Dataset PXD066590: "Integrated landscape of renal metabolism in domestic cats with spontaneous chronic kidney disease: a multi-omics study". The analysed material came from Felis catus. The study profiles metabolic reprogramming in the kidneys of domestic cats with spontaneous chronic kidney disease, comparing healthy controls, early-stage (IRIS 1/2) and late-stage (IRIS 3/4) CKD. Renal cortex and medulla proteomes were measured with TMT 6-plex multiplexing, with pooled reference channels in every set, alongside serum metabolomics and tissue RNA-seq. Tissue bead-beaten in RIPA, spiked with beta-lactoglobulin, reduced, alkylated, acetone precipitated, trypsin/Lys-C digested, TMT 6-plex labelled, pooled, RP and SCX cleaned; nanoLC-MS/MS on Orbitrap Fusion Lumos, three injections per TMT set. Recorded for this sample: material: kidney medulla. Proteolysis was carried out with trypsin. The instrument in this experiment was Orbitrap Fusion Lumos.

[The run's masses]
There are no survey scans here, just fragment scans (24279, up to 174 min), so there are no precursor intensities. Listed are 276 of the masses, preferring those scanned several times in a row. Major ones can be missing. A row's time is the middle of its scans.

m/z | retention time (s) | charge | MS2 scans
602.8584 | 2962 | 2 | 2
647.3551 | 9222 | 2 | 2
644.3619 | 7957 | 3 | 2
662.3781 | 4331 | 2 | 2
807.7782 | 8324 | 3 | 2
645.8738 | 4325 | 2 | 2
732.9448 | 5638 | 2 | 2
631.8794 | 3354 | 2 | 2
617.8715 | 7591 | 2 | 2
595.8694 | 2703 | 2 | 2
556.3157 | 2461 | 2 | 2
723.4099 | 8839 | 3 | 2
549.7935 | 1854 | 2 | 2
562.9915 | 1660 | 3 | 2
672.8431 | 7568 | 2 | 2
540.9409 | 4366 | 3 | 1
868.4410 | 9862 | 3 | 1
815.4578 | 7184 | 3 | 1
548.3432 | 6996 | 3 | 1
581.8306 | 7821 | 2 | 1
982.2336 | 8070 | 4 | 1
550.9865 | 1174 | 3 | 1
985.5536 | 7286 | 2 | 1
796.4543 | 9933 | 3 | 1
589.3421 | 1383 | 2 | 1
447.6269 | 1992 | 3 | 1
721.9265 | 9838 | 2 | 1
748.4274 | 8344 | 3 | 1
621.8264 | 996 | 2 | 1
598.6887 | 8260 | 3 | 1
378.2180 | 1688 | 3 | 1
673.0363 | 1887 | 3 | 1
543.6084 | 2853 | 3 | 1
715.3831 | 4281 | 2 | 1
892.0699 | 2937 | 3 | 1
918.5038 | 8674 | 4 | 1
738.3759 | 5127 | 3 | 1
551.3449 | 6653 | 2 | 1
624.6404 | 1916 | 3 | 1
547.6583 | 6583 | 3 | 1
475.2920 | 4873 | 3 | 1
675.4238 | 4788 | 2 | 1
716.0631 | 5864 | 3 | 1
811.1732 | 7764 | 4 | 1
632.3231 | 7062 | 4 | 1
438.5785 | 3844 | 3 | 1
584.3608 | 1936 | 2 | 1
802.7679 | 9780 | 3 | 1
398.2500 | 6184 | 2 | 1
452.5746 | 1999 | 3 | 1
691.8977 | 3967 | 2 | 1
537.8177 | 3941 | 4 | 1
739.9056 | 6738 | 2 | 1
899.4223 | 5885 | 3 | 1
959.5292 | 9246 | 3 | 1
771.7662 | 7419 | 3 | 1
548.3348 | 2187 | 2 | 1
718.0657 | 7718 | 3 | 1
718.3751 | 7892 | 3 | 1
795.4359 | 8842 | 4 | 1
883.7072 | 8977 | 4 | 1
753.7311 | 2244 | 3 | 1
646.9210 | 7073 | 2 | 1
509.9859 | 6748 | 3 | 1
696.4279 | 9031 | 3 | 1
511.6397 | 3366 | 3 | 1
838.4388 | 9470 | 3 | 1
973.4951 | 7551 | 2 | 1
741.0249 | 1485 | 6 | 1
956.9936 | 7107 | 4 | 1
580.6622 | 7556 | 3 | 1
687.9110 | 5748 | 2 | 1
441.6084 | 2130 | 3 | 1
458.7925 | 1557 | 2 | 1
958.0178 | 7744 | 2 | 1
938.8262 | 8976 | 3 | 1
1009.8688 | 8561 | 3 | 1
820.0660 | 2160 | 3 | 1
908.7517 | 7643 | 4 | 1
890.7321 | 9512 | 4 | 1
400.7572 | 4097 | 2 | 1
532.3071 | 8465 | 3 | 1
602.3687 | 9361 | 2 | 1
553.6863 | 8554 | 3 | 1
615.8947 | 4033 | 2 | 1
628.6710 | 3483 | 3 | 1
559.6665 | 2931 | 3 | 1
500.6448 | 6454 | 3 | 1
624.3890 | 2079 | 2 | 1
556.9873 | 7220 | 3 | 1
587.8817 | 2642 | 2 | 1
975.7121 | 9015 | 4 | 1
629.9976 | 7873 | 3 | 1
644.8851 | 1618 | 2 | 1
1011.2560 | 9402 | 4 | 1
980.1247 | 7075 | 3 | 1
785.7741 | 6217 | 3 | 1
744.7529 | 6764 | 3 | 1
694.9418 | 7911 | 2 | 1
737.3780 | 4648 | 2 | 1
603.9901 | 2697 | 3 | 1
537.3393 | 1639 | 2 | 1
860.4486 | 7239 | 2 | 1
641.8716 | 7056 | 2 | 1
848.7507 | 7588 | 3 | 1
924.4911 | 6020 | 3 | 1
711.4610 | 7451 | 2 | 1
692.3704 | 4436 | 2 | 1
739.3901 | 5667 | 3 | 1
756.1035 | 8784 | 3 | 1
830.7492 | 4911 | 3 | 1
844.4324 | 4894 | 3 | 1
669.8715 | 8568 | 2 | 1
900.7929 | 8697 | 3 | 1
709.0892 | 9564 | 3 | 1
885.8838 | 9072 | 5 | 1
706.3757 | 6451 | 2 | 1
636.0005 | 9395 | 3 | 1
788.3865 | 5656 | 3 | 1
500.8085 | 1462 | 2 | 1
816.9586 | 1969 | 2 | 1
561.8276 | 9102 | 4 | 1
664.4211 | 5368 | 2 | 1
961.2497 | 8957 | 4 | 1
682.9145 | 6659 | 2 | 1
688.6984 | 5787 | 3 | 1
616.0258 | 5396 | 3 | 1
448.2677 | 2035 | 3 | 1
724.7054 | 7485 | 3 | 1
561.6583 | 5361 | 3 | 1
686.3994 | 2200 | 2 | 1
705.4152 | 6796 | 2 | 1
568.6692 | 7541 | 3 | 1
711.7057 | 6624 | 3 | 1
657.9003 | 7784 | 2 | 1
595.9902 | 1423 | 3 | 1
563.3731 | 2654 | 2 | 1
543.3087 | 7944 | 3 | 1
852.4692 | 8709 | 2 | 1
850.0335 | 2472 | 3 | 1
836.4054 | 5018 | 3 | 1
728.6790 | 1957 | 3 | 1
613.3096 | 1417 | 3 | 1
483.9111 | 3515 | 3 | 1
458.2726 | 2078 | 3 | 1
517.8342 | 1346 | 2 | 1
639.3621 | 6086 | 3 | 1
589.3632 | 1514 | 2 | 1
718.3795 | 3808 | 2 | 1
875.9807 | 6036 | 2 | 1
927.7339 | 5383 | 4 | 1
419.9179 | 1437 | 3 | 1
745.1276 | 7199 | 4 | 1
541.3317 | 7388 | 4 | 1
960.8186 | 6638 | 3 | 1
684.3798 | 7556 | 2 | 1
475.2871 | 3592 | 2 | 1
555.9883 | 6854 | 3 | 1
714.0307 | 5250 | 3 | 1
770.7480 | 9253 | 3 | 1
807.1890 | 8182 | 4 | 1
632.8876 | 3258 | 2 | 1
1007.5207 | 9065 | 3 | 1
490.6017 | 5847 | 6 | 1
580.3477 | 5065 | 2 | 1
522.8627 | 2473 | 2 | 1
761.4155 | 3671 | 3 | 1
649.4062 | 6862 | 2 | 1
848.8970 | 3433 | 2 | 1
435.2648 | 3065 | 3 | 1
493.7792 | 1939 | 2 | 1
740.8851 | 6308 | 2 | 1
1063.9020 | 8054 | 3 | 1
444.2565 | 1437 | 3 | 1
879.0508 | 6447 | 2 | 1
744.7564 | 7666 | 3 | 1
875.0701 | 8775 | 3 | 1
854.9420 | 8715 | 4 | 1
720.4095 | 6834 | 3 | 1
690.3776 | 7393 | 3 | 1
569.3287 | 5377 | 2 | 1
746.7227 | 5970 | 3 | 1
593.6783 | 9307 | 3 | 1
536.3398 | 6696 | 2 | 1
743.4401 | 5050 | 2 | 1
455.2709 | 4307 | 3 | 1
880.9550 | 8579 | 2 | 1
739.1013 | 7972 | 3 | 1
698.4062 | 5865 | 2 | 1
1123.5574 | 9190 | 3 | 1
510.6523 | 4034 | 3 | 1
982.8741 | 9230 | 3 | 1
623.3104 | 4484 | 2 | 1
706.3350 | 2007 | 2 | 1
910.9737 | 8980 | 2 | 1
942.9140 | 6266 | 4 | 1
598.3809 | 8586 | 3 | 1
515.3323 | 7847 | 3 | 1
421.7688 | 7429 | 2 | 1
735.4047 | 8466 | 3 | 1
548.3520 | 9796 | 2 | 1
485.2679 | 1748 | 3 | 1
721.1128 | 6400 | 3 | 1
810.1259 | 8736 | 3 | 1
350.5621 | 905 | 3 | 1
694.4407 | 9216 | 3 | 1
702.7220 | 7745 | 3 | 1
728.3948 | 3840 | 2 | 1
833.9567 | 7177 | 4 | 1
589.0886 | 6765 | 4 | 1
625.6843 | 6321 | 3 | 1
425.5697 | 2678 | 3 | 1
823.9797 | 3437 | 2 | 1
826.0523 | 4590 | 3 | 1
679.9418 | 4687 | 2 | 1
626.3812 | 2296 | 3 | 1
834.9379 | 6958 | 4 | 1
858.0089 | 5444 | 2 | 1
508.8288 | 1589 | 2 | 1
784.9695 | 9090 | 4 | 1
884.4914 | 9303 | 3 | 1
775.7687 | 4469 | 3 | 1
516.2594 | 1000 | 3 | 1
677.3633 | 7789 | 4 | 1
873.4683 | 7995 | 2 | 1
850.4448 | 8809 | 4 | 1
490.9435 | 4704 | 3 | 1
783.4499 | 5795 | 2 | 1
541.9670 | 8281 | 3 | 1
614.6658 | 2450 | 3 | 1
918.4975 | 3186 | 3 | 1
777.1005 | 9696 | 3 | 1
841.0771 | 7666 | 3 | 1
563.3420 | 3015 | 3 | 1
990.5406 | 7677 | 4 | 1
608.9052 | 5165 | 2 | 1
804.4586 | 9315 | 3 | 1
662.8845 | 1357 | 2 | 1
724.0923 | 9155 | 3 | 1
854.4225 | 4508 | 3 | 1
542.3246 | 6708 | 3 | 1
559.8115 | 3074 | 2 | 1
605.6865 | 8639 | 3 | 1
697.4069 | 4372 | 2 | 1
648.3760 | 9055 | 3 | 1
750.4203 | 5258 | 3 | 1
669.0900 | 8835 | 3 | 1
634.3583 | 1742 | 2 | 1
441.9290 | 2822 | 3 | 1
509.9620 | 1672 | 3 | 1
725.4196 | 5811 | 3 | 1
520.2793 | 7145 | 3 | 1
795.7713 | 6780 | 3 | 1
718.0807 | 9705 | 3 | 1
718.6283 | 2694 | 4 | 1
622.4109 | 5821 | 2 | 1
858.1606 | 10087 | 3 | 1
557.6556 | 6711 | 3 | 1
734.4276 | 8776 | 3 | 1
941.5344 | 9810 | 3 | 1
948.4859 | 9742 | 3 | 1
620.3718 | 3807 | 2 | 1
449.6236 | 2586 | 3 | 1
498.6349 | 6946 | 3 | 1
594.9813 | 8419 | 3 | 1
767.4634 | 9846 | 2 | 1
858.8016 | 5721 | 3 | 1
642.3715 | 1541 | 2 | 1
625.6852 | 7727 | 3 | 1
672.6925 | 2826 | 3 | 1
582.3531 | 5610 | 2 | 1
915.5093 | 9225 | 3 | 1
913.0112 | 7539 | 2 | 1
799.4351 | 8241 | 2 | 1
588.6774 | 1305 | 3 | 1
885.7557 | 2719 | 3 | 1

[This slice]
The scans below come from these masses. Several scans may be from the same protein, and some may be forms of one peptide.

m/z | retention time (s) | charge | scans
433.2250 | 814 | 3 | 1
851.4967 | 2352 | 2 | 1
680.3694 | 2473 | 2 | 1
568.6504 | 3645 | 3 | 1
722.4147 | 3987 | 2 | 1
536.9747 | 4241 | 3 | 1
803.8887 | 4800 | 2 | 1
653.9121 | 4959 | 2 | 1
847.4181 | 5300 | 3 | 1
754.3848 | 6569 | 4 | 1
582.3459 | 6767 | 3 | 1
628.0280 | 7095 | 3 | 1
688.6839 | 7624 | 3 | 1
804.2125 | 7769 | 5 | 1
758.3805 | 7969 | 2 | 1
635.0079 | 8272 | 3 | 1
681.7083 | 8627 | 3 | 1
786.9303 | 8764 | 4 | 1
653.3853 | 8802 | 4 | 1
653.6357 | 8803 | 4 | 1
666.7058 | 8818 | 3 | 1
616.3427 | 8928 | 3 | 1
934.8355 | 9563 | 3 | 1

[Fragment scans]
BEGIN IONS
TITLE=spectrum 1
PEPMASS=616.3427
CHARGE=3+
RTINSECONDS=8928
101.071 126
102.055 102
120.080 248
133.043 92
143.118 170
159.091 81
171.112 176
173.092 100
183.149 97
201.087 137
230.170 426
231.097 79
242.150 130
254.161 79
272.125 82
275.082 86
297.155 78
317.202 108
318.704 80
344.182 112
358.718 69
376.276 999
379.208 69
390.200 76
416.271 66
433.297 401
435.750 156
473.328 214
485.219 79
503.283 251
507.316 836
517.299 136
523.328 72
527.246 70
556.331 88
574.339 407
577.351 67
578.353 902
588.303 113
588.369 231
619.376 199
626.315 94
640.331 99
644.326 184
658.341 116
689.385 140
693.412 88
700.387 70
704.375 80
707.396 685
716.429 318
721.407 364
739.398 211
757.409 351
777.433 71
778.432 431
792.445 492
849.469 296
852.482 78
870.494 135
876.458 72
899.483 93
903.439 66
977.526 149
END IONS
Suggested sequence: VAGSVTELIQAAEAMK[TMT6plex] (very high, 99%)
From: Talin 1 (TLN1, A0ABI7X3Y4)
Fragment matches:
101.07  Q immonium
102.06  E immonium
143.12  a2
171.11  b2
173.09  internal-AE-CO
201.09  internal-AE
230.17  tag ion
231.10  internal-TE
242.15  internal-IQ
254.16  y2++
272.13  internal-AAE
297.16  b4-H2O
344.18  internal-TEL
376.28  y1
507.32  y2
578.35  y3
626.32  b7-H2O
644.33  b7
689.39  y4-H2O
707.40  y4
739.40  b8-H2O
757.41  b8
778.43  y5
849.47  y6
852.48  b9-H2O
870.49  b9
977.53  y7

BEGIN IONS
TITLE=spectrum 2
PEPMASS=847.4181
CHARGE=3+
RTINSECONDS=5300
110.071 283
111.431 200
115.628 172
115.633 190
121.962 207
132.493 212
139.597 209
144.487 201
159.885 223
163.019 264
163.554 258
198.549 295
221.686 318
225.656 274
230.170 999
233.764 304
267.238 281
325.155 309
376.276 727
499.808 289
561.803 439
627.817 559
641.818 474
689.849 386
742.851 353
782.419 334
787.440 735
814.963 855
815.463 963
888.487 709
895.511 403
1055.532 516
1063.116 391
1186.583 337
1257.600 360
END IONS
Suggested sequence: [TMT6plex]-TVEVETPHC[Carbamidomethyl]AMC[Carbamidomethyl]LYNEK[TMT6plex] as its M+1 isotope (very high, 99%)
From: Potassium inwardly rectifying channel subfamily J member 1 (KCNJ1, A0ABI7YRM2)
Fragment matches:
110.07  H immonium
230.17  tag ion
376.28  y1
561.80  b8++
641.82  b9++
742.85  b11++
782.42  y4
787.44  b5
888.49  b6
895.51  y5
1055.53  y6
1186.58  y7
1257.60  y8

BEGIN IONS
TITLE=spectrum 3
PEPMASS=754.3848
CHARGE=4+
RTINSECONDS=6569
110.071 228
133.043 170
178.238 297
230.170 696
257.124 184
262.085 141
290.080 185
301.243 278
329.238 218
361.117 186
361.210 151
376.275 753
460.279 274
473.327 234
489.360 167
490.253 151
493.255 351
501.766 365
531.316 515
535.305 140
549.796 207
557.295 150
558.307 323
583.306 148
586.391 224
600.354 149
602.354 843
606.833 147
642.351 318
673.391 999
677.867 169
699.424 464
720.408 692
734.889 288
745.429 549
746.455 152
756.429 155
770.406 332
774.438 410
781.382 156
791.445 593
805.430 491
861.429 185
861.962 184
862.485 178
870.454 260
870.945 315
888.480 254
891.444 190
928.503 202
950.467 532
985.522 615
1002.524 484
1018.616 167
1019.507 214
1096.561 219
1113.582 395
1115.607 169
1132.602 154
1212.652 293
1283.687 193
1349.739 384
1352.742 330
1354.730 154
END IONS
Suggested sequence: [TMT6plex]-MVAAATNNLC[Carbamidomethyl]EAANAAVQGHASQEK[TMT6plex] (very high, 99%)
From: Talin 1 (TLN1, A0ABI7X3Y4)
Fragment matches:
110.07  H immonium
133.04  C(cam) immonium
230.17  tag ion
257.12  internal-AAN
262.09  internal-C[Carbamidomethyl]E-CO
290.08  internal-C[Carbamidomethyl]E
361.12  internal-C[Carbamidomethyl]EA
361.21  b1
376.28  y1
460.28  b2
531.32  b3
557.30  y8++
602.35  b4
606.83  y9++
642.35  y10++
673.39  b5
677.87  y11++
720.41  y4
734.89  y12++
756.43  b6-H2O
770.41  y13++
774.44  b6
781.38  y20+++
791.45  y5
870.45  y15++
888.48  b7
928.50  y6
950.47  y16++
985.52  y7
1002.52  b8
1096.56  y8-NH3
1113.58  y8
1115.61  b9
1212.65  y9
1283.69  y10
1354.73  y11

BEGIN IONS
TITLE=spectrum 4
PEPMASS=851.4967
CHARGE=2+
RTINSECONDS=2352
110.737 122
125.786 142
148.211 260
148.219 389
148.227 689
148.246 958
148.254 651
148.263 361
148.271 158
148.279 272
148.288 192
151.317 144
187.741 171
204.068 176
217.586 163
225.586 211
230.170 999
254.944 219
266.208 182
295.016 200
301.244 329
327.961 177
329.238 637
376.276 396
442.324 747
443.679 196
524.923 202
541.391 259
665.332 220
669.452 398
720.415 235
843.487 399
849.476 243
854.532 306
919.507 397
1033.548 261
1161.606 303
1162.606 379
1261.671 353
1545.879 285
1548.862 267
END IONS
Suggested sequence: [TMT6plex]-VLVQNAAGSQEK[TMT6plex] (very high, 99%)
From: Talin 1 (TLN1, A0ABI7X3Y4)
Fragment matches:
230.17  tag ion
301.24  a1
329.24  b1
376.28  y1
442.32  b2
541.39  b3
669.45  b4
720.42  y4
854.53  b6
919.51  y7
1033.55  y8
1161.61  y9
1162.61  y9 isotope

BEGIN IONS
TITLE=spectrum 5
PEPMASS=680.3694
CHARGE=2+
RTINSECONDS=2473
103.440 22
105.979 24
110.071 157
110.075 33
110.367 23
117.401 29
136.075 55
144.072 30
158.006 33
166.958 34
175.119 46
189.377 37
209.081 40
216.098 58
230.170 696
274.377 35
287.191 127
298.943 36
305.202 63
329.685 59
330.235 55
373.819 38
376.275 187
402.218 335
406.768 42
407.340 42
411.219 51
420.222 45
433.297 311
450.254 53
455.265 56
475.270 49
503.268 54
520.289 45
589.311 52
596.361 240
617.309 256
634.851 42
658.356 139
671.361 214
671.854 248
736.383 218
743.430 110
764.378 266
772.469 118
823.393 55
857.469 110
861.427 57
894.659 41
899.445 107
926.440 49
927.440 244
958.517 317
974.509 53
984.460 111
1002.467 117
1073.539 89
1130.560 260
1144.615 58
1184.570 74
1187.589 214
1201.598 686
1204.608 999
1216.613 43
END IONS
Suggested sequence: [TMT6plex]-GDTNFYGK[TMT6plex] (very high, 99%)
From: methylmalonate-semialdehyde dehydrogenase (CoA acylating) (ALDH6A1, A0ABI8AAA9)
Fragment matches:
136.08  Y immonium
230.17  tag ion
287.19  b1
376.28  y1
402.22  b2
433.30  y2
475.27  a3
503.27  b3
589.31  a4
596.36  y3
617.31  b4
671.36  parent-H2O++
671.85  parent-NH3++
736.38  a5
743.43  y4
764.38  b5
857.47  y5
899.45  a6
927.44  b6
958.52  y6
984.46  b7
1073.54  y7

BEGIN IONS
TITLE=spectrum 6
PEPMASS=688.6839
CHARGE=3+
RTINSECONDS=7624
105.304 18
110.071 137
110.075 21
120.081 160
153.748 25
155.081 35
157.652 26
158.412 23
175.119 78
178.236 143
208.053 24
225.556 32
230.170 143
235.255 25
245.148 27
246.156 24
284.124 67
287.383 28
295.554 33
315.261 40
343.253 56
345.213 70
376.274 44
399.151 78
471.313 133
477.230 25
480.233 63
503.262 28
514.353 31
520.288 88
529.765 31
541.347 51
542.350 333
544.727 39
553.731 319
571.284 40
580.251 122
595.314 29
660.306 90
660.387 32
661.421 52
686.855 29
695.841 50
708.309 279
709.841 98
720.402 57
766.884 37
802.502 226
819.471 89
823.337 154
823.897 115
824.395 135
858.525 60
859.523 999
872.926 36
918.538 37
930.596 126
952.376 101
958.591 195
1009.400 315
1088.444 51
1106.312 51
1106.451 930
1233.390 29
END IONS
Suggested sequence: [TMT6plex]-LQAFLGVPGEDQGC[Carbamidomethyl]TSR (very high, 99%)
From: Angiotensinogen (AGT, A0ABI7XUA2)
Fragment matches:
120.08  F immonium
155.08  internal-PG
175.12  y1
230.17  tag ion
284.12  internal-PGE
315.26  a1
343.25  b1
399.15  internal-PGED
471.31  b2
514.35  a3
542.35  b3
544.73  y10-H2O++
553.73  y10++
580.25  y5
708.31  y6
802.50  b5
823.34  y7
859.52  b6
930.60  a7
952.38  y8
958.59  b7
1009.40  y9
1088.44  y10-H2O
1106.45  y10

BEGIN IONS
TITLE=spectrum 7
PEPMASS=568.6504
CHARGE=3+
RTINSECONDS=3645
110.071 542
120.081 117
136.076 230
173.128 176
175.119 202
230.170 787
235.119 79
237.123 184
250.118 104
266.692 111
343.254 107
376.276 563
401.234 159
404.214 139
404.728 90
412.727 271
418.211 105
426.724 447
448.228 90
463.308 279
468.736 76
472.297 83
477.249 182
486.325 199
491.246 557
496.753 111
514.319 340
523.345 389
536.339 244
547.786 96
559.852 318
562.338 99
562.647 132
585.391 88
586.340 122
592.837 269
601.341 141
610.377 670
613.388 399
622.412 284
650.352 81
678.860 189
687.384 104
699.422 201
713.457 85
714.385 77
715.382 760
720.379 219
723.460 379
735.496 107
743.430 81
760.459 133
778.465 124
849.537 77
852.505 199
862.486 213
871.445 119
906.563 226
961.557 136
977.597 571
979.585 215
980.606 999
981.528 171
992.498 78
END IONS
Suggested sequence: [TMT6plex]-LEENHELFSK[TMT6plex] (very high, 99%)
From: Class II aldolase/adducin N-terminal domain-containing protein (ADD3, A0ABI7W1Y8)
Fragment matches:
110.07  H immonium
120.08  F immonium
230.17  tag ion
343.25  b1
376.28  y1
418.21  b5-NH3++
426.72  b5++
463.31  y2
472.30  b2
491.25  b6++
547.79  b7++
562.65  parent-H2O+++
601.34  b3
610.38  y3
687.38  a4
715.38  b4
723.46  y4
852.51  y5

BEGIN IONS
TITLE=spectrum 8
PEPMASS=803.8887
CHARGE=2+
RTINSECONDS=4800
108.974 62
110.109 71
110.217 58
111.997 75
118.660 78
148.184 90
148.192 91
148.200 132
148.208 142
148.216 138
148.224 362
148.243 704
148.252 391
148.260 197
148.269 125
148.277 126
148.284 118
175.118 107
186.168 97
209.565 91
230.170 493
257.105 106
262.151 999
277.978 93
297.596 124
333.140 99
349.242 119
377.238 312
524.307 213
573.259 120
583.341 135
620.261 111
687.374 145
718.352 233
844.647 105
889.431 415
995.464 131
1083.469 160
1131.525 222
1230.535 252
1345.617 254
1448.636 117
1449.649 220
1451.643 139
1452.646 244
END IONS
Suggested sequence: [TMT6plex]-FFYSDQNVDSR (very high, 99%)
From: Talin 1 (TLN1, A0ABI7X3Y4)
Fragment matches:
175.12  y1
230.17  tag ion
262.15  y2
349.24  a1
377.24  b1
524.31  b2
573.26  y5-NH3
687.37  b3
718.35  y6
889.43  b5
1083.47  y9
1131.53  b7
1230.54  y10
1345.62  b9

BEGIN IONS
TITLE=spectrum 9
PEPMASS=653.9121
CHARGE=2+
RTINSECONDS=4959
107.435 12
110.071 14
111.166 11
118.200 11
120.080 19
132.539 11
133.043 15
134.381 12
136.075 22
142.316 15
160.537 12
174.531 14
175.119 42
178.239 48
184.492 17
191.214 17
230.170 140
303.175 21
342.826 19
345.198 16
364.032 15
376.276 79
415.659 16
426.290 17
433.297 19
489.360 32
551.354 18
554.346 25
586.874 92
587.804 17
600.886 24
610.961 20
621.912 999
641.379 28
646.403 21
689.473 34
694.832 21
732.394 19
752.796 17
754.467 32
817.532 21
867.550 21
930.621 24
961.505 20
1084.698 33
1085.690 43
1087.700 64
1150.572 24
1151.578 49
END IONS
Suggested sequence: [TMT6plex]-M[Oxidation]LQSLIK[TMT6plex] (high, 90%)
From: ATP synthase membrane subunit 6.8PL (ATP5MJ, A0ABI7X8G5)
Fragment matches:
230.17  tag ion
376.28  y1
426.29  b2-CH4SO
489.36  y2
554.35  b3-CH4SO
621.91  parent-CH4SO++
641.38  b4-CH4SO
689.47  y4
754.47  b5-CH4SO
817.53  y5
867.55  b6-CH4SO
930.62  y6

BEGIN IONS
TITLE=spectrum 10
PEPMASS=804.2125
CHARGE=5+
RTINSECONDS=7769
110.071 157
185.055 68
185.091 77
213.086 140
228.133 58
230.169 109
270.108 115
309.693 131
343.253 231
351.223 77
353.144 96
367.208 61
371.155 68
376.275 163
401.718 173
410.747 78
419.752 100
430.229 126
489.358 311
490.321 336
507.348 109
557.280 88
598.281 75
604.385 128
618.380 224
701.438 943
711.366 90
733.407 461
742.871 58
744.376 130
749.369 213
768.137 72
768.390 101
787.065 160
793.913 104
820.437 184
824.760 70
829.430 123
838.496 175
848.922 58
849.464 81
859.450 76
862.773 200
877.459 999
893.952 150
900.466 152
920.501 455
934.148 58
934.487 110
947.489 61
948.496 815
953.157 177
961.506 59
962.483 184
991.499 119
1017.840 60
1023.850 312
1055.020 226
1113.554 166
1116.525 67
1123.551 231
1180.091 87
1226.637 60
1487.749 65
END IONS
Suggested sequence: [TMT6plex]-LFQDSGAPDGTLNIIHGQHEAVNFIC[Carbamidomethyl]DHPDIK[TMT6plex] (very high, 99%)
From: methylmalonate-semialdehyde dehydrogenase (CoA acylating) (ALDH6A1, A0ABI8AAA9)
Fragment matches:
110.07  H immonium
185.09  internal-PD-CO
213.09  internal-PD
228.13  internal-LN
230.17  tag ion
270.11  internal-PDG
343.25  b1
351.22  y4++
371.16  internal-PDGT
376.28  y1
410.75  y5-H2O++
419.75  y5++
489.36  y2
490.32  b2
557.28  y7++
598.28  internal-PDGTLN
604.39  y3
618.38  b3
701.44  y4
733.41  b4
744.38  y10++
749.37  y17+++
787.07  y18+++
793.91  y11++
820.44  b5
824.76  y19+++
829.43  y12++
838.50  y5
849.46  a6
859.45  b6-H2O
862.77  y20+++
877.46  b6
893.95  y13++
900.47  y21+++
920.50  a7
934.15  y22+++
934.49  y22+++ isotope
948.50  b7
953.16  y23+++
962.48  y14++
991.50  y24+++
1023.85  y25+++
1055.02  y16++
1113.55  y7
1123.55  y17++
1180.09  y18++
1226.64  y8
1487.75  y10

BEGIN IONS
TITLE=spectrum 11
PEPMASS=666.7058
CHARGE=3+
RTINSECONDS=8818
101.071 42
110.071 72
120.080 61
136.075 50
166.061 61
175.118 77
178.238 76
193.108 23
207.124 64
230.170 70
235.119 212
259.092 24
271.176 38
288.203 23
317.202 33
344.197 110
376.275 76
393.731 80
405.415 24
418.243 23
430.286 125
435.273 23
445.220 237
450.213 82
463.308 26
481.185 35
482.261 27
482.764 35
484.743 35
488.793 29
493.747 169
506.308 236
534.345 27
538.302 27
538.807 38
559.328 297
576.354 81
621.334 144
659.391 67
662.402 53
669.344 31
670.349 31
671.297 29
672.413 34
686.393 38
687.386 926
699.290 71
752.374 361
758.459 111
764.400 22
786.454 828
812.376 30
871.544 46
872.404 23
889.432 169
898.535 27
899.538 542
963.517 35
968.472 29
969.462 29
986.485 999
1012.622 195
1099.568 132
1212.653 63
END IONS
Suggested sequence: [TMT6plex]-SLEQVLLPHMDAFLR (very high, 99%)
From: Multimerin 2 (MMRN2, A0ABI7WMI4)
Fragment matches:
101.07  Q immonium
110.07  H immonium
120.08  F immonium
175.12  y1
207.12  internal-PH-CO
230.17  tag ion
235.12  internal-PH
271.18  y2-NH3
288.20  y2
317.20  b1
418.24  y3-NH3
430.29  b2
435.27  y3
445.22  y7++
481.19  internal-PHMD
484.74  y8-H2O++
493.75  y8++
506.31  y4
559.33  b3
621.33  y5
659.39  a4
687.39  b4
699.29  internal-PHMDAF
752.37  y6
758.46  a5
786.45  b5
871.54  a6
872.40  y7-NH3
889.43  y7
899.54  b6
968.47  y8-H2O
969.46  y8-NH3
986.49  y8
1012.62  b7
1099.57  y9
1212.65  y10

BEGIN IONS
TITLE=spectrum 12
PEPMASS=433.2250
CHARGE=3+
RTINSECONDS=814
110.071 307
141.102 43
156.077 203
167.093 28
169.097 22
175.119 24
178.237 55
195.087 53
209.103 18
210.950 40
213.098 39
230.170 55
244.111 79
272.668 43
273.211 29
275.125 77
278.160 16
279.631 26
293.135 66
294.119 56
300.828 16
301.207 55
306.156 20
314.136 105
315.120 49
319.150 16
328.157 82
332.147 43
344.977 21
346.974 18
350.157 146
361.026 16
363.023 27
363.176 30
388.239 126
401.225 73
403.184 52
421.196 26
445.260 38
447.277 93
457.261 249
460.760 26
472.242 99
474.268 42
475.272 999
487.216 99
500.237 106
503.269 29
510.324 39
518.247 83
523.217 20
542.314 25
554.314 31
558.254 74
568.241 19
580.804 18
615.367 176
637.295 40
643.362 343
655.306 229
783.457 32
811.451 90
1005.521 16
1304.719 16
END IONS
Suggested sequence: [TMT6plex]-ASSPAPAHGHH (very high, 99%)
From: ATP synthase membrane subunit 6.8PL (ATP5MJ, A0ABI7X8G5)
Fragment matches:
110.07  H immonium
141.10  internal-PA-CO
156.08  y1
167.09  internal-HG-CO
169.10  internal-PA
195.09  internal-HG
209.10  internal-AH
230.17  tag ion
244.11  y4++
273.21  a1
275.13  y2-H2O
279.63  y5++
293.14  y2
301.21  b1
306.16  internal-PAH
328.16  y6++
332.15  y3-H2O
350.16  y3
363.18  internal-PAHG
388.24  b2
403.18  internal-AHGH
447.28  a3
457.26  b3-H2O
475.27  b3
487.22  y4
500.24  internal-PAHGH
503.27  b9++
554.31  b4-H2O
558.25  y5
615.37  a5
643.36  b5
655.31  y6
783.46  a7
811.45  b7

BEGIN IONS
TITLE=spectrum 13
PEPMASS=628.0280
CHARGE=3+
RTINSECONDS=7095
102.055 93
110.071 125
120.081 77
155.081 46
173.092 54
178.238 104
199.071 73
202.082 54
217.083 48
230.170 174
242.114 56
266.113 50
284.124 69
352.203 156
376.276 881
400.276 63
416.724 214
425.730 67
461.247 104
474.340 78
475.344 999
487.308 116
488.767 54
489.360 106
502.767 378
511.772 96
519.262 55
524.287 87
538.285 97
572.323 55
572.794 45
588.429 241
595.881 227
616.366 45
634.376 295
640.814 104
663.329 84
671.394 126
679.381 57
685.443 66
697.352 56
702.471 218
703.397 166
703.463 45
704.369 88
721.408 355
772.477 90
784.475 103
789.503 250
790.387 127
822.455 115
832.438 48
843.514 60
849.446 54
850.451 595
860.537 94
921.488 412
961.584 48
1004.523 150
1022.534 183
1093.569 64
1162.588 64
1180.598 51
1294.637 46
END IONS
Suggested sequence: [TMT6plex]-GLSFSEATASNLVK[TMT6plex] (very high, 99%)
From: Class II aldolase/adducin N-terminal domain-containing protein (ADD3, A0ABI7W1Y8)
Fragment matches:
102.06  E immonium
120.08  F immonium
155.08  internal-AT-H2O
173.09  internal-AT
199.07  internal-SE-H2O
202.08  internal-SN
217.08  internal-SE
230.17  tag ion
376.28  y1
400.28  b2
475.34  y2
487.31  b3
588.43  y3
616.37  b4-H2O
634.38  b4
685.44  y4-NH3
702.47  y4
703.40  b5-H2O
721.41  b5
772.48  y5-NH3
789.50  y5
822.46  a6
832.44  b6-H2O
843.51  y6-NH3
850.45  b6
860.54  y6
921.49  b7
961.58  y7
1004.52  b8-H2O
1022.53  b8
1093.57  b9
1162.59  b10-H2O
1180.60  b10
1294.64  b11

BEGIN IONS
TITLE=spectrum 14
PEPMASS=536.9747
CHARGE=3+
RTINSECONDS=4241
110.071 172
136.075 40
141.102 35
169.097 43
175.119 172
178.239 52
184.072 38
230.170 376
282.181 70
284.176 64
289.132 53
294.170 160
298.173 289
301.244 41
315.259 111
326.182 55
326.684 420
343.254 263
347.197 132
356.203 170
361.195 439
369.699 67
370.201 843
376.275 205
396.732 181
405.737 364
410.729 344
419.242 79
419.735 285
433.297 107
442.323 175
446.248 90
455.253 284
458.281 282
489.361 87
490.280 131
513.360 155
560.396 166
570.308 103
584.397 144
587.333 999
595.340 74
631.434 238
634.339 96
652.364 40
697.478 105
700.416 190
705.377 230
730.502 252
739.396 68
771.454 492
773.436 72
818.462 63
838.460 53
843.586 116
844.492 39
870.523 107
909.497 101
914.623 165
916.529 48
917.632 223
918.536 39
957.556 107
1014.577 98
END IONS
Suggested sequence: [TMT6plex]-VEHGSVALPAIMR (very high, 99%)
From: Talin 1 (TLN1, A0ABI7X3Y4)
Fragment matches:
110.07  H immonium
141.10  internal-PA-CO
169.10  internal-PA
175.12  y1
230.17  tag ion
282.18  internal-ALP
289.13  y2-NH3
294.17  y5++
298.17  b3++
301.24  a1
326.68  b4++
361.20  b5-H2O++
370.20  b5++
410.73  b6-H2O++
419.24  y3
419.74  b6++
446.25  b7-H2O++
455.25  b7++
458.28  b2
490.28  y4
570.31  y5-NH3
587.33  y5
595.34  b3
652.36  b4
700.42  y6
739.40  b5
771.45  y7
838.46  b6
870.52  y8
909.50  b7
957.56  y9
1014.58  y10

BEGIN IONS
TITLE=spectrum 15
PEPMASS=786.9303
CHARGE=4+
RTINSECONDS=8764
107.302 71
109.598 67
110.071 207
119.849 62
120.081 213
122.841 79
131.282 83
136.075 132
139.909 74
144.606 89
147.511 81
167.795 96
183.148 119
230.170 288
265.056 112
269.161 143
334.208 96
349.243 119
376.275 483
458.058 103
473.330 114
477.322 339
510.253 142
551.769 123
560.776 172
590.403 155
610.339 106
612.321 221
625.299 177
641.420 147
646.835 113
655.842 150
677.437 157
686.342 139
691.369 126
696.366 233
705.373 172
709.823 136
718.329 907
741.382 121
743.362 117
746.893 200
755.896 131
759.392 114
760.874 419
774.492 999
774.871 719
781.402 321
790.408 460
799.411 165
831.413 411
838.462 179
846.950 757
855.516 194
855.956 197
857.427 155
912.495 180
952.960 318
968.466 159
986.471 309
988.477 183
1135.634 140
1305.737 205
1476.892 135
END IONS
Suggested sequence: [TMT6plex]-GLQVVEHAC[Carbamidomethyl]SVTSLLLGETM[Oxidation]PSITK[TMT6plex] (very high, 99%)
From: methylmalonate-semialdehyde dehydrogenase (CoA acylating) (ALDH6A1, A0ABI8AAA9)
Fragment matches:
110.07  H immonium
230.17  tag ion
376.28  y1
477.32  y2
590.40  y3
612.32  b9++
646.84  b10-H2O++
655.84  b10++
677.44  y4
696.37  b11-H2O++
705.37  b11++
746.89  b12-H2O++
755.90  b12++
774.49  y5
790.41  b13-H2O++
799.41  b13++
846.95  b14-H2O++
855.52  b6
855.96  b14++
912.50  b15++

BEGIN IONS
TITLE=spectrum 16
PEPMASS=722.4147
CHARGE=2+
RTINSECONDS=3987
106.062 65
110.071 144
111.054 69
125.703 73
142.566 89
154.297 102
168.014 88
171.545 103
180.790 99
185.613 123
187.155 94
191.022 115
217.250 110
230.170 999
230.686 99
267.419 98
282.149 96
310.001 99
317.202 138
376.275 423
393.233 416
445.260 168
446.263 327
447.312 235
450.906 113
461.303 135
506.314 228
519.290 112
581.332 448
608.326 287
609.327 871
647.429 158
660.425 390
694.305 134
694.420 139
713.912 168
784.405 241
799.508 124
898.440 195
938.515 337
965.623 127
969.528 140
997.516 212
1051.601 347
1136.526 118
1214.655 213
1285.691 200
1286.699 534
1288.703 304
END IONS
Suggested sequence: [TMT6plex]-YIYDNVAK[TMT6plex] (very high, 99%)
From: EF-hand domain-containing protein (RCN1, A0ABI7XJI8)
Fragment matches:
230.17  tag ion
376.28  y1
393.23  b1
447.31  y2
506.31  b2
660.43  y4
713.91  parent-NH3++
784.41  b4
898.44  b5
938.52  y6
969.53  a6
997.52  b6
1051.60  y7

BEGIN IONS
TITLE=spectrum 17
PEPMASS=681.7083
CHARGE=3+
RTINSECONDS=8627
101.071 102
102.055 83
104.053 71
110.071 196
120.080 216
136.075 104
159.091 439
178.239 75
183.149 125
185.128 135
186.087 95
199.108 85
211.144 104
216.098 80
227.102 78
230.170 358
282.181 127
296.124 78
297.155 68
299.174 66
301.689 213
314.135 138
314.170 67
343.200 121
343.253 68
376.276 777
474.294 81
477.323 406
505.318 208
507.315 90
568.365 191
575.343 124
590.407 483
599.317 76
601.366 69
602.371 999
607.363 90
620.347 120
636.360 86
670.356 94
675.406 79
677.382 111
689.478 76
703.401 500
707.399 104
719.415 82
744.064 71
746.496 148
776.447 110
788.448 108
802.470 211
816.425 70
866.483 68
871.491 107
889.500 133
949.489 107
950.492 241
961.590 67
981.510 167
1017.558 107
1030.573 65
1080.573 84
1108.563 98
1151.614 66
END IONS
Suggested sequence: LAEWVAIQSVSAWPEK[TMT6plex] (very high, 99%)
From: Cytosolic non-specific dipeptidase (CNDP2, A0ABI7X4T6)
Fragment matches:
101.07  Q immonium
102.06  E immonium
159.09  W immonium
185.13  b2
230.17  tag ion
301.69  y3++
314.17  b3
376.28  y1
505.32  y2
599.32  b5
602.37  y3
670.36  b6
788.45  y4
981.51  b9-NH3
1080.57  b10-NH3

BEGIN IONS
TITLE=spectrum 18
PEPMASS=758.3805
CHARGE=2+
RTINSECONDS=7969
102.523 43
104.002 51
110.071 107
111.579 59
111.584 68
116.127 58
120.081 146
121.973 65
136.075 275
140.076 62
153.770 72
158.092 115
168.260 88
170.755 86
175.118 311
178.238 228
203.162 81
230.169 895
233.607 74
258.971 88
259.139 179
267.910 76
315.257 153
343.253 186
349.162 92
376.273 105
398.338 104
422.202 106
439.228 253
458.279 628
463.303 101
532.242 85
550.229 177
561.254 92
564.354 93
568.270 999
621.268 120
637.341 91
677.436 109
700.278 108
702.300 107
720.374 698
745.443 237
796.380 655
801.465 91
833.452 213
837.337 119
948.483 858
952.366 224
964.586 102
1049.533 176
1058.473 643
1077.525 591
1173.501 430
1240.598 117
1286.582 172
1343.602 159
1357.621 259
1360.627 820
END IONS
Suggested sequence: [TMT6plex]-IDFDLDEYTR (very high, 99%)
From: Cytosolic non-specific dipeptidase (CNDP2, A0ABI7X4T6)
Fragment matches:
120.08  F immonium
136.08  Y immonium
158.09  y1-NH3
175.12  y1
230.17  tag ion
259.14  y2-NH3
315.26  a1
343.25  b1
422.20  y3-NH3
439.23  y3
458.28  b2
568.27  y4
720.37  b4
796.38  y6
833.45  b5
948.48  b6
1049.53  a7
1058.47  y8
1077.53  b7
1173.50  y9
1240.60  b8

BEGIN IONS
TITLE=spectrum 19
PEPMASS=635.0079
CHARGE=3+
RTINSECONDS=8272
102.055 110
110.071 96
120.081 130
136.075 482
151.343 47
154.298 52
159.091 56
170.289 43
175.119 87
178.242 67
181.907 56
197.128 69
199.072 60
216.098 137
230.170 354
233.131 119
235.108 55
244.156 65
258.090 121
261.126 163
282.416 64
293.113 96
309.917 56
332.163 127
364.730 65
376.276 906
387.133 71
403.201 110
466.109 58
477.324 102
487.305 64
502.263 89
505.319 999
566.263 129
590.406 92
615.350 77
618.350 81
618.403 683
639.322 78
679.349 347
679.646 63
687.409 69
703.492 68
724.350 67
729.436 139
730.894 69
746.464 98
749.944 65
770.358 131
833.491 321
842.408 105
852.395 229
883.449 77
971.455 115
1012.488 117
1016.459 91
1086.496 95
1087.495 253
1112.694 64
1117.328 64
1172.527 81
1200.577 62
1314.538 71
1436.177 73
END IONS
Suggested sequence: M[Oxidation]LAAYLYEVSQLEK[TMT6plex] (very high, 99%)
From: Cytosolic non-specific dipeptidase (CNDP2, A0ABI7X4T6)
Fragment matches:
102.06  E immonium
136.08  Y immonium
197.13  b2-CH4SO
216.10  internal-SQ
230.17  tag ion
233.13  a2
235.11  internal-AY
244.16  y2-H2O++
261.13  b2
293.11  internal-YE
332.16  b3
364.73  y4-H2O++
376.28  y1
403.20  b4
487.31  y2-H2O
502.26  b5-CH4SO
505.32  y2
566.26  b5
615.35  b6-CH4SO
618.40  y3
679.35  b6
729.44  y4-NH3
746.46  y4
833.49  y5
842.41  b7
971.46  b8

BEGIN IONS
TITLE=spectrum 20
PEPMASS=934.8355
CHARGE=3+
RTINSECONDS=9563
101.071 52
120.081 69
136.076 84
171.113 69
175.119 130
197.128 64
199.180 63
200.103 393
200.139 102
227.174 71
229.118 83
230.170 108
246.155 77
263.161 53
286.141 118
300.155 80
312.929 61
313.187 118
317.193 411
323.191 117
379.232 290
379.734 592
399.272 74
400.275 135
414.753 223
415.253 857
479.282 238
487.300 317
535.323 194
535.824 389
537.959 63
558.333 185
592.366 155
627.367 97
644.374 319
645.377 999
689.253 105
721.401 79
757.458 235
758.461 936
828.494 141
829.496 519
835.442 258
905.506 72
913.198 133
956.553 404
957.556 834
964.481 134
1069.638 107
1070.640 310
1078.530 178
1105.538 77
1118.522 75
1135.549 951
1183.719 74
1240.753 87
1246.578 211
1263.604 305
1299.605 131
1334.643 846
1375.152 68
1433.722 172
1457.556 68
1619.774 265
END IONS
Suggested sequence: [TMT6plex]-AVSSAIAQLLGEVAQGNENYAGIAAR (very high, 99%)
From: Talin 1 (TLN1, A0ABI7X3Y4)
Fragment matches:
101.07  Q immonium
136.08  Y immonium
171.11  internal-LG
175.12  y1
199.18  internal-LL-CO
200.10  internal-AQ
227.17  internal-LL
229.12  internal-EV
230.17  tag ion
246.16  y2
286.14  internal-GEV
300.16  internal-LGE
313.19  internal-IAQ
317.19  y3
400.28  b2
558.33  y6
627.37  b5-H2O
645.38  b5
721.40  y7
758.46  b6
829.50  b7
835.44  y8
957.56  b8
964.48  y9
1070.64  b9
1078.53  y10
1118.52  y11-NH3
1135.55  y11
1183.72  b10
1240.75  b11
1246.58  y12-NH3
1263.60  y12
1334.64  y13
1433.72  y14
1619.77  y16

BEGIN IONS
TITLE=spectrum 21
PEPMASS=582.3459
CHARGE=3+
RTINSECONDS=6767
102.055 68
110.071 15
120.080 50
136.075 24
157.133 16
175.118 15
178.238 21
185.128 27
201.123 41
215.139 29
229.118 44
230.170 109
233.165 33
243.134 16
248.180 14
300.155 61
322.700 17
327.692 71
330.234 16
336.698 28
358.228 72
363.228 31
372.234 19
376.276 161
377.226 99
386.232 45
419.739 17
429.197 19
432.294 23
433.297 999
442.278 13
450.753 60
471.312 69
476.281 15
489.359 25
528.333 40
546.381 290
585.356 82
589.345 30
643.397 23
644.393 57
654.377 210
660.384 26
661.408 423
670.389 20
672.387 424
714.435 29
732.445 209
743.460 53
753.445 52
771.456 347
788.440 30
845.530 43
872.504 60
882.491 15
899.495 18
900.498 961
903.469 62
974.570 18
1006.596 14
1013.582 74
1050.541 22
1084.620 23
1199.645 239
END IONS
Suggested sequence: [TMT6plex]-QLGGSVELADIGK[TMT6plex] (very high, 99%)
From: Cytosolic non-specific dipeptidase (CNDP2, A0ABI7X4T6)
Fragment matches:
102.06  E immonium
157.13  internal-LA-CO
185.13  internal-LA
201.12  internal-VE-CO
215.14  internal-EL-CO
229.12  internal-VE
230.17  tag ion
243.13  internal-EL
300.16  internal-LAD
330.23  a1
358.23  b1
376.28  y1
429.20  internal-ELAD
433.30  y2
471.31  b2
528.33  b3
546.38  y3
585.36  b4
643.40  y4-H2O
644.39  a5
654.38  b5-H2O
661.41  y4
672.39  b5
714.44  y5-H2O
732.45  y5
743.46  a6
753.45  b6-H2O
771.46  b6
845.53  y6
872.50  a7
882.49  b7-H2O
900.50  b7
974.57  y7
1013.58  b8
1084.62  b9
1199.65  b10

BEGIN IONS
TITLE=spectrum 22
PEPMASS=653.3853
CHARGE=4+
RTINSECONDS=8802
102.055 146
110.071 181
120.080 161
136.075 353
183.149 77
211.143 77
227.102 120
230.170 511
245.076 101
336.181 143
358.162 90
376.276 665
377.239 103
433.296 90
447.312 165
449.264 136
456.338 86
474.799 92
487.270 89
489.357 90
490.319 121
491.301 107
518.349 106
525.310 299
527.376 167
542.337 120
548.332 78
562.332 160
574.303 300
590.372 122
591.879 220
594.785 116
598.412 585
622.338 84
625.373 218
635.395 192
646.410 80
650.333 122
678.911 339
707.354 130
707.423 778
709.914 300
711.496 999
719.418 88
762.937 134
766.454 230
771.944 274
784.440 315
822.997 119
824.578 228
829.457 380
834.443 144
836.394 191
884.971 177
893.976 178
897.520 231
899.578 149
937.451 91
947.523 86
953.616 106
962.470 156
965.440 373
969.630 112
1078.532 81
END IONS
Suggested sequence: [TMT6plex]-LLAALLEDEGSSGRPLLQAAK[TMT6plex] (very high, 99%)
From: Talin 1 (TLN1, A0ABI7X3Y4)
Fragment matches:
102.06  E immonium
183.15  internal-PL-CO
211.14  internal-PL
230.17  tag ion
245.08  internal-ED
358.16  internal-LED
376.28  y1
447.31  y2
456.34  b2
518.35  y3
527.38  b3
591.88  y9++
598.41  b4
635.40  y10++
646.41  y4
678.91  y11++
707.42  y12++
711.50  b5
762.94  y13-H2O++
771.94  y13++
824.58  b6
829.46  y14++
884.97  y15-H2O++
893.98  y15++
953.62  b7
969.63  y7

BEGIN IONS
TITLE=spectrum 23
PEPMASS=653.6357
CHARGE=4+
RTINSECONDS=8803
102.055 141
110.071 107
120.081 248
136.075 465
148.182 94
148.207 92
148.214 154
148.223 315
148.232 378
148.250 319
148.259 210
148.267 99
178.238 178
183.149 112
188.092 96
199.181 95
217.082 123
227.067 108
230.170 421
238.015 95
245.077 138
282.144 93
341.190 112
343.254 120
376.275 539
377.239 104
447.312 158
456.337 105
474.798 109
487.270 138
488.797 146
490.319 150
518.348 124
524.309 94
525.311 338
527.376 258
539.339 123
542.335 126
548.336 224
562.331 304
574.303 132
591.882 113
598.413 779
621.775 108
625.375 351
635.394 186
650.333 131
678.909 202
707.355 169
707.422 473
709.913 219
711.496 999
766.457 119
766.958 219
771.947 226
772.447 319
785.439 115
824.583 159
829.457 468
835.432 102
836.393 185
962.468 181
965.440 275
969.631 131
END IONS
Suggested sequence: [TMT6plex]-LLAALLEDEGSSGRPLLQAAK[TMT6plex] as its M+1 isotope (very high, 99%)
From: Talin 1 (TLN1, A0ABI7X3Y4)
Fragment matches:
102.06  E immonium
230.17  tag ion
343.25  b1
376.28  y1
447.31  y2
456.34  b2
518.35  y3
527.38  b3
591.88  y9++
598.41  b4
635.39  y10++
678.91  y11++
707.42  y12++
711.50  b5
771.95  y13++
772.45  y13++ isotope
824.58  b6
829.46  y14++
969.63  y7

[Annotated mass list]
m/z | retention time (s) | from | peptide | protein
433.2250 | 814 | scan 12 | [TMT6plex]-ASSPAPAHGHH | ATP5MJ
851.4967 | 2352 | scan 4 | [TMT6plex]-VLVQNAAGSQEK[TMT6plex] | TLN1
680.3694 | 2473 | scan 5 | [TMT6plex]-GDTNFYGK[TMT6plex] | ALDH6A1
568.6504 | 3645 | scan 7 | [TMT6plex]-LEENHELFSK[TMT6plex] | ADD3
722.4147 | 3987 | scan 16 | [TMT6plex]-YIYDNVAK[TMT6plex] | RCN1
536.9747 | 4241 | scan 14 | [TMT6plex]-VEHGSVALPAIMR | TLN1
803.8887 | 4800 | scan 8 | [TMT6plex]-FFYSDQNVDSR | TLN1
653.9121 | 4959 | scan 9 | [TMT6plex]-M[Oxidation]LQSLIK[TMT6plex] | ATP5MJ
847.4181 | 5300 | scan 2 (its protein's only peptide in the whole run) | [TMT6plex]-TVEVETPHC[Carbamidomethyl]AMC[Carbamidomethyl]LYNEK[TMT6plex] as its M+1 isotope | KCNJ1 (rests on one peptide)
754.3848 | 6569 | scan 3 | [TMT6plex]-MVAAATNNLC[Carbamidomethyl]EAANAAVQGHASQEK[TMT6plex] | TLN1
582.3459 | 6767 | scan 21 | [TMT6plex]-QLGGSVELADIGK[TMT6plex] | CNDP2
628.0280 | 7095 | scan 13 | [TMT6plex]-GLSFSEATASNLVK[TMT6plex] | ADD3
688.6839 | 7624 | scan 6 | [TMT6plex]-LQAFLGVPGEDQGC[Carbamidomethyl]TSR | AGT
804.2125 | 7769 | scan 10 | [TMT6plex]-LFQDSGAPDGTLNIIHGQHEAVNFIC[Carbamidomethyl]DHPDIK[TMT6plex] | ALDH6A1
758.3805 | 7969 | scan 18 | [TMT6plex]-IDFDLDEYTR | CNDP2
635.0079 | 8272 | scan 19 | M[Oxidation]LAAYLYEVSQLEK[TMT6plex] | CNDP2
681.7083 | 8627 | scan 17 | LAEWVAIQSVSAWPEK[TMT6plex] | CNDP2
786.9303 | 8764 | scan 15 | [TMT6plex]-GLQVVEHAC[Carbamidomethyl]SVTSLLLGETM[Oxidation]PSITK[TMT6plex] | ALDH6A1
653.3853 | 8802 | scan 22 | [TMT6plex]-LLAALLEDEGSSGRPLLQAAK[TMT6plex] | TLN1
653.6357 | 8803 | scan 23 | [TMT6plex]-LLAALLEDEGSSGRPLLQAAK[TMT6plex] as its M+1 isotope | TLN1
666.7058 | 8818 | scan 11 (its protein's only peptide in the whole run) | [TMT6plex]-SLEQVLLPHMDAFLR | MMRN2 (rests on one peptide)
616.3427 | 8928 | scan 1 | VAGSVTELIQAAEAMK[TMT6plex] | TLN1
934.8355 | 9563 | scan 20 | [TMT6plex]-AVSSAIAQLLGEVAQGNENYAGIAAR | TLN1

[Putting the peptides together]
- Scans 1, 3, 4, 8, 14, 20, 22 and 23: 7 peptides of Talin 1 (TLN1, A0ABI7X3Y4). These scans cover residues 197-207, 442-454, 593-613, 1114-1139, 2049-2060, 2293-2308 and 2416-2440 of its 2558 residues.
- Scans 5, 10 and 15: 3 peptides of methylmalonate-semialdehyde dehydrogenase (CoA acylating) (ALDH6A1, A0ABI8AAA9). These scans cover residues 176-200, 259-290 and 528-535 of its 570 residues.
- Scans 7 and 13: 2 peptides of Class II aldolase/adducin N-terminal domain-containing protein (ADD3, A0ABI7W1Y8). These scans cover residues 178-191 and 576-585 of its 674 residues.
- Scans 9 and 12: 2 peptides of ATP synthase membrane subunit 6.8PL (ATP5MJ, A0ABI7X8G5). These scans cover residues 21-27 and 70-80 of its 80 residues.
- Scans 17, 18, 19 and 21: 4 peptides of Cytosolic non-specific dipeptidase (CNDP2, A0ABI7X4T6). These scans cover residues 22-37, 54-66, 280-289 and 462-475 of its 475 residues.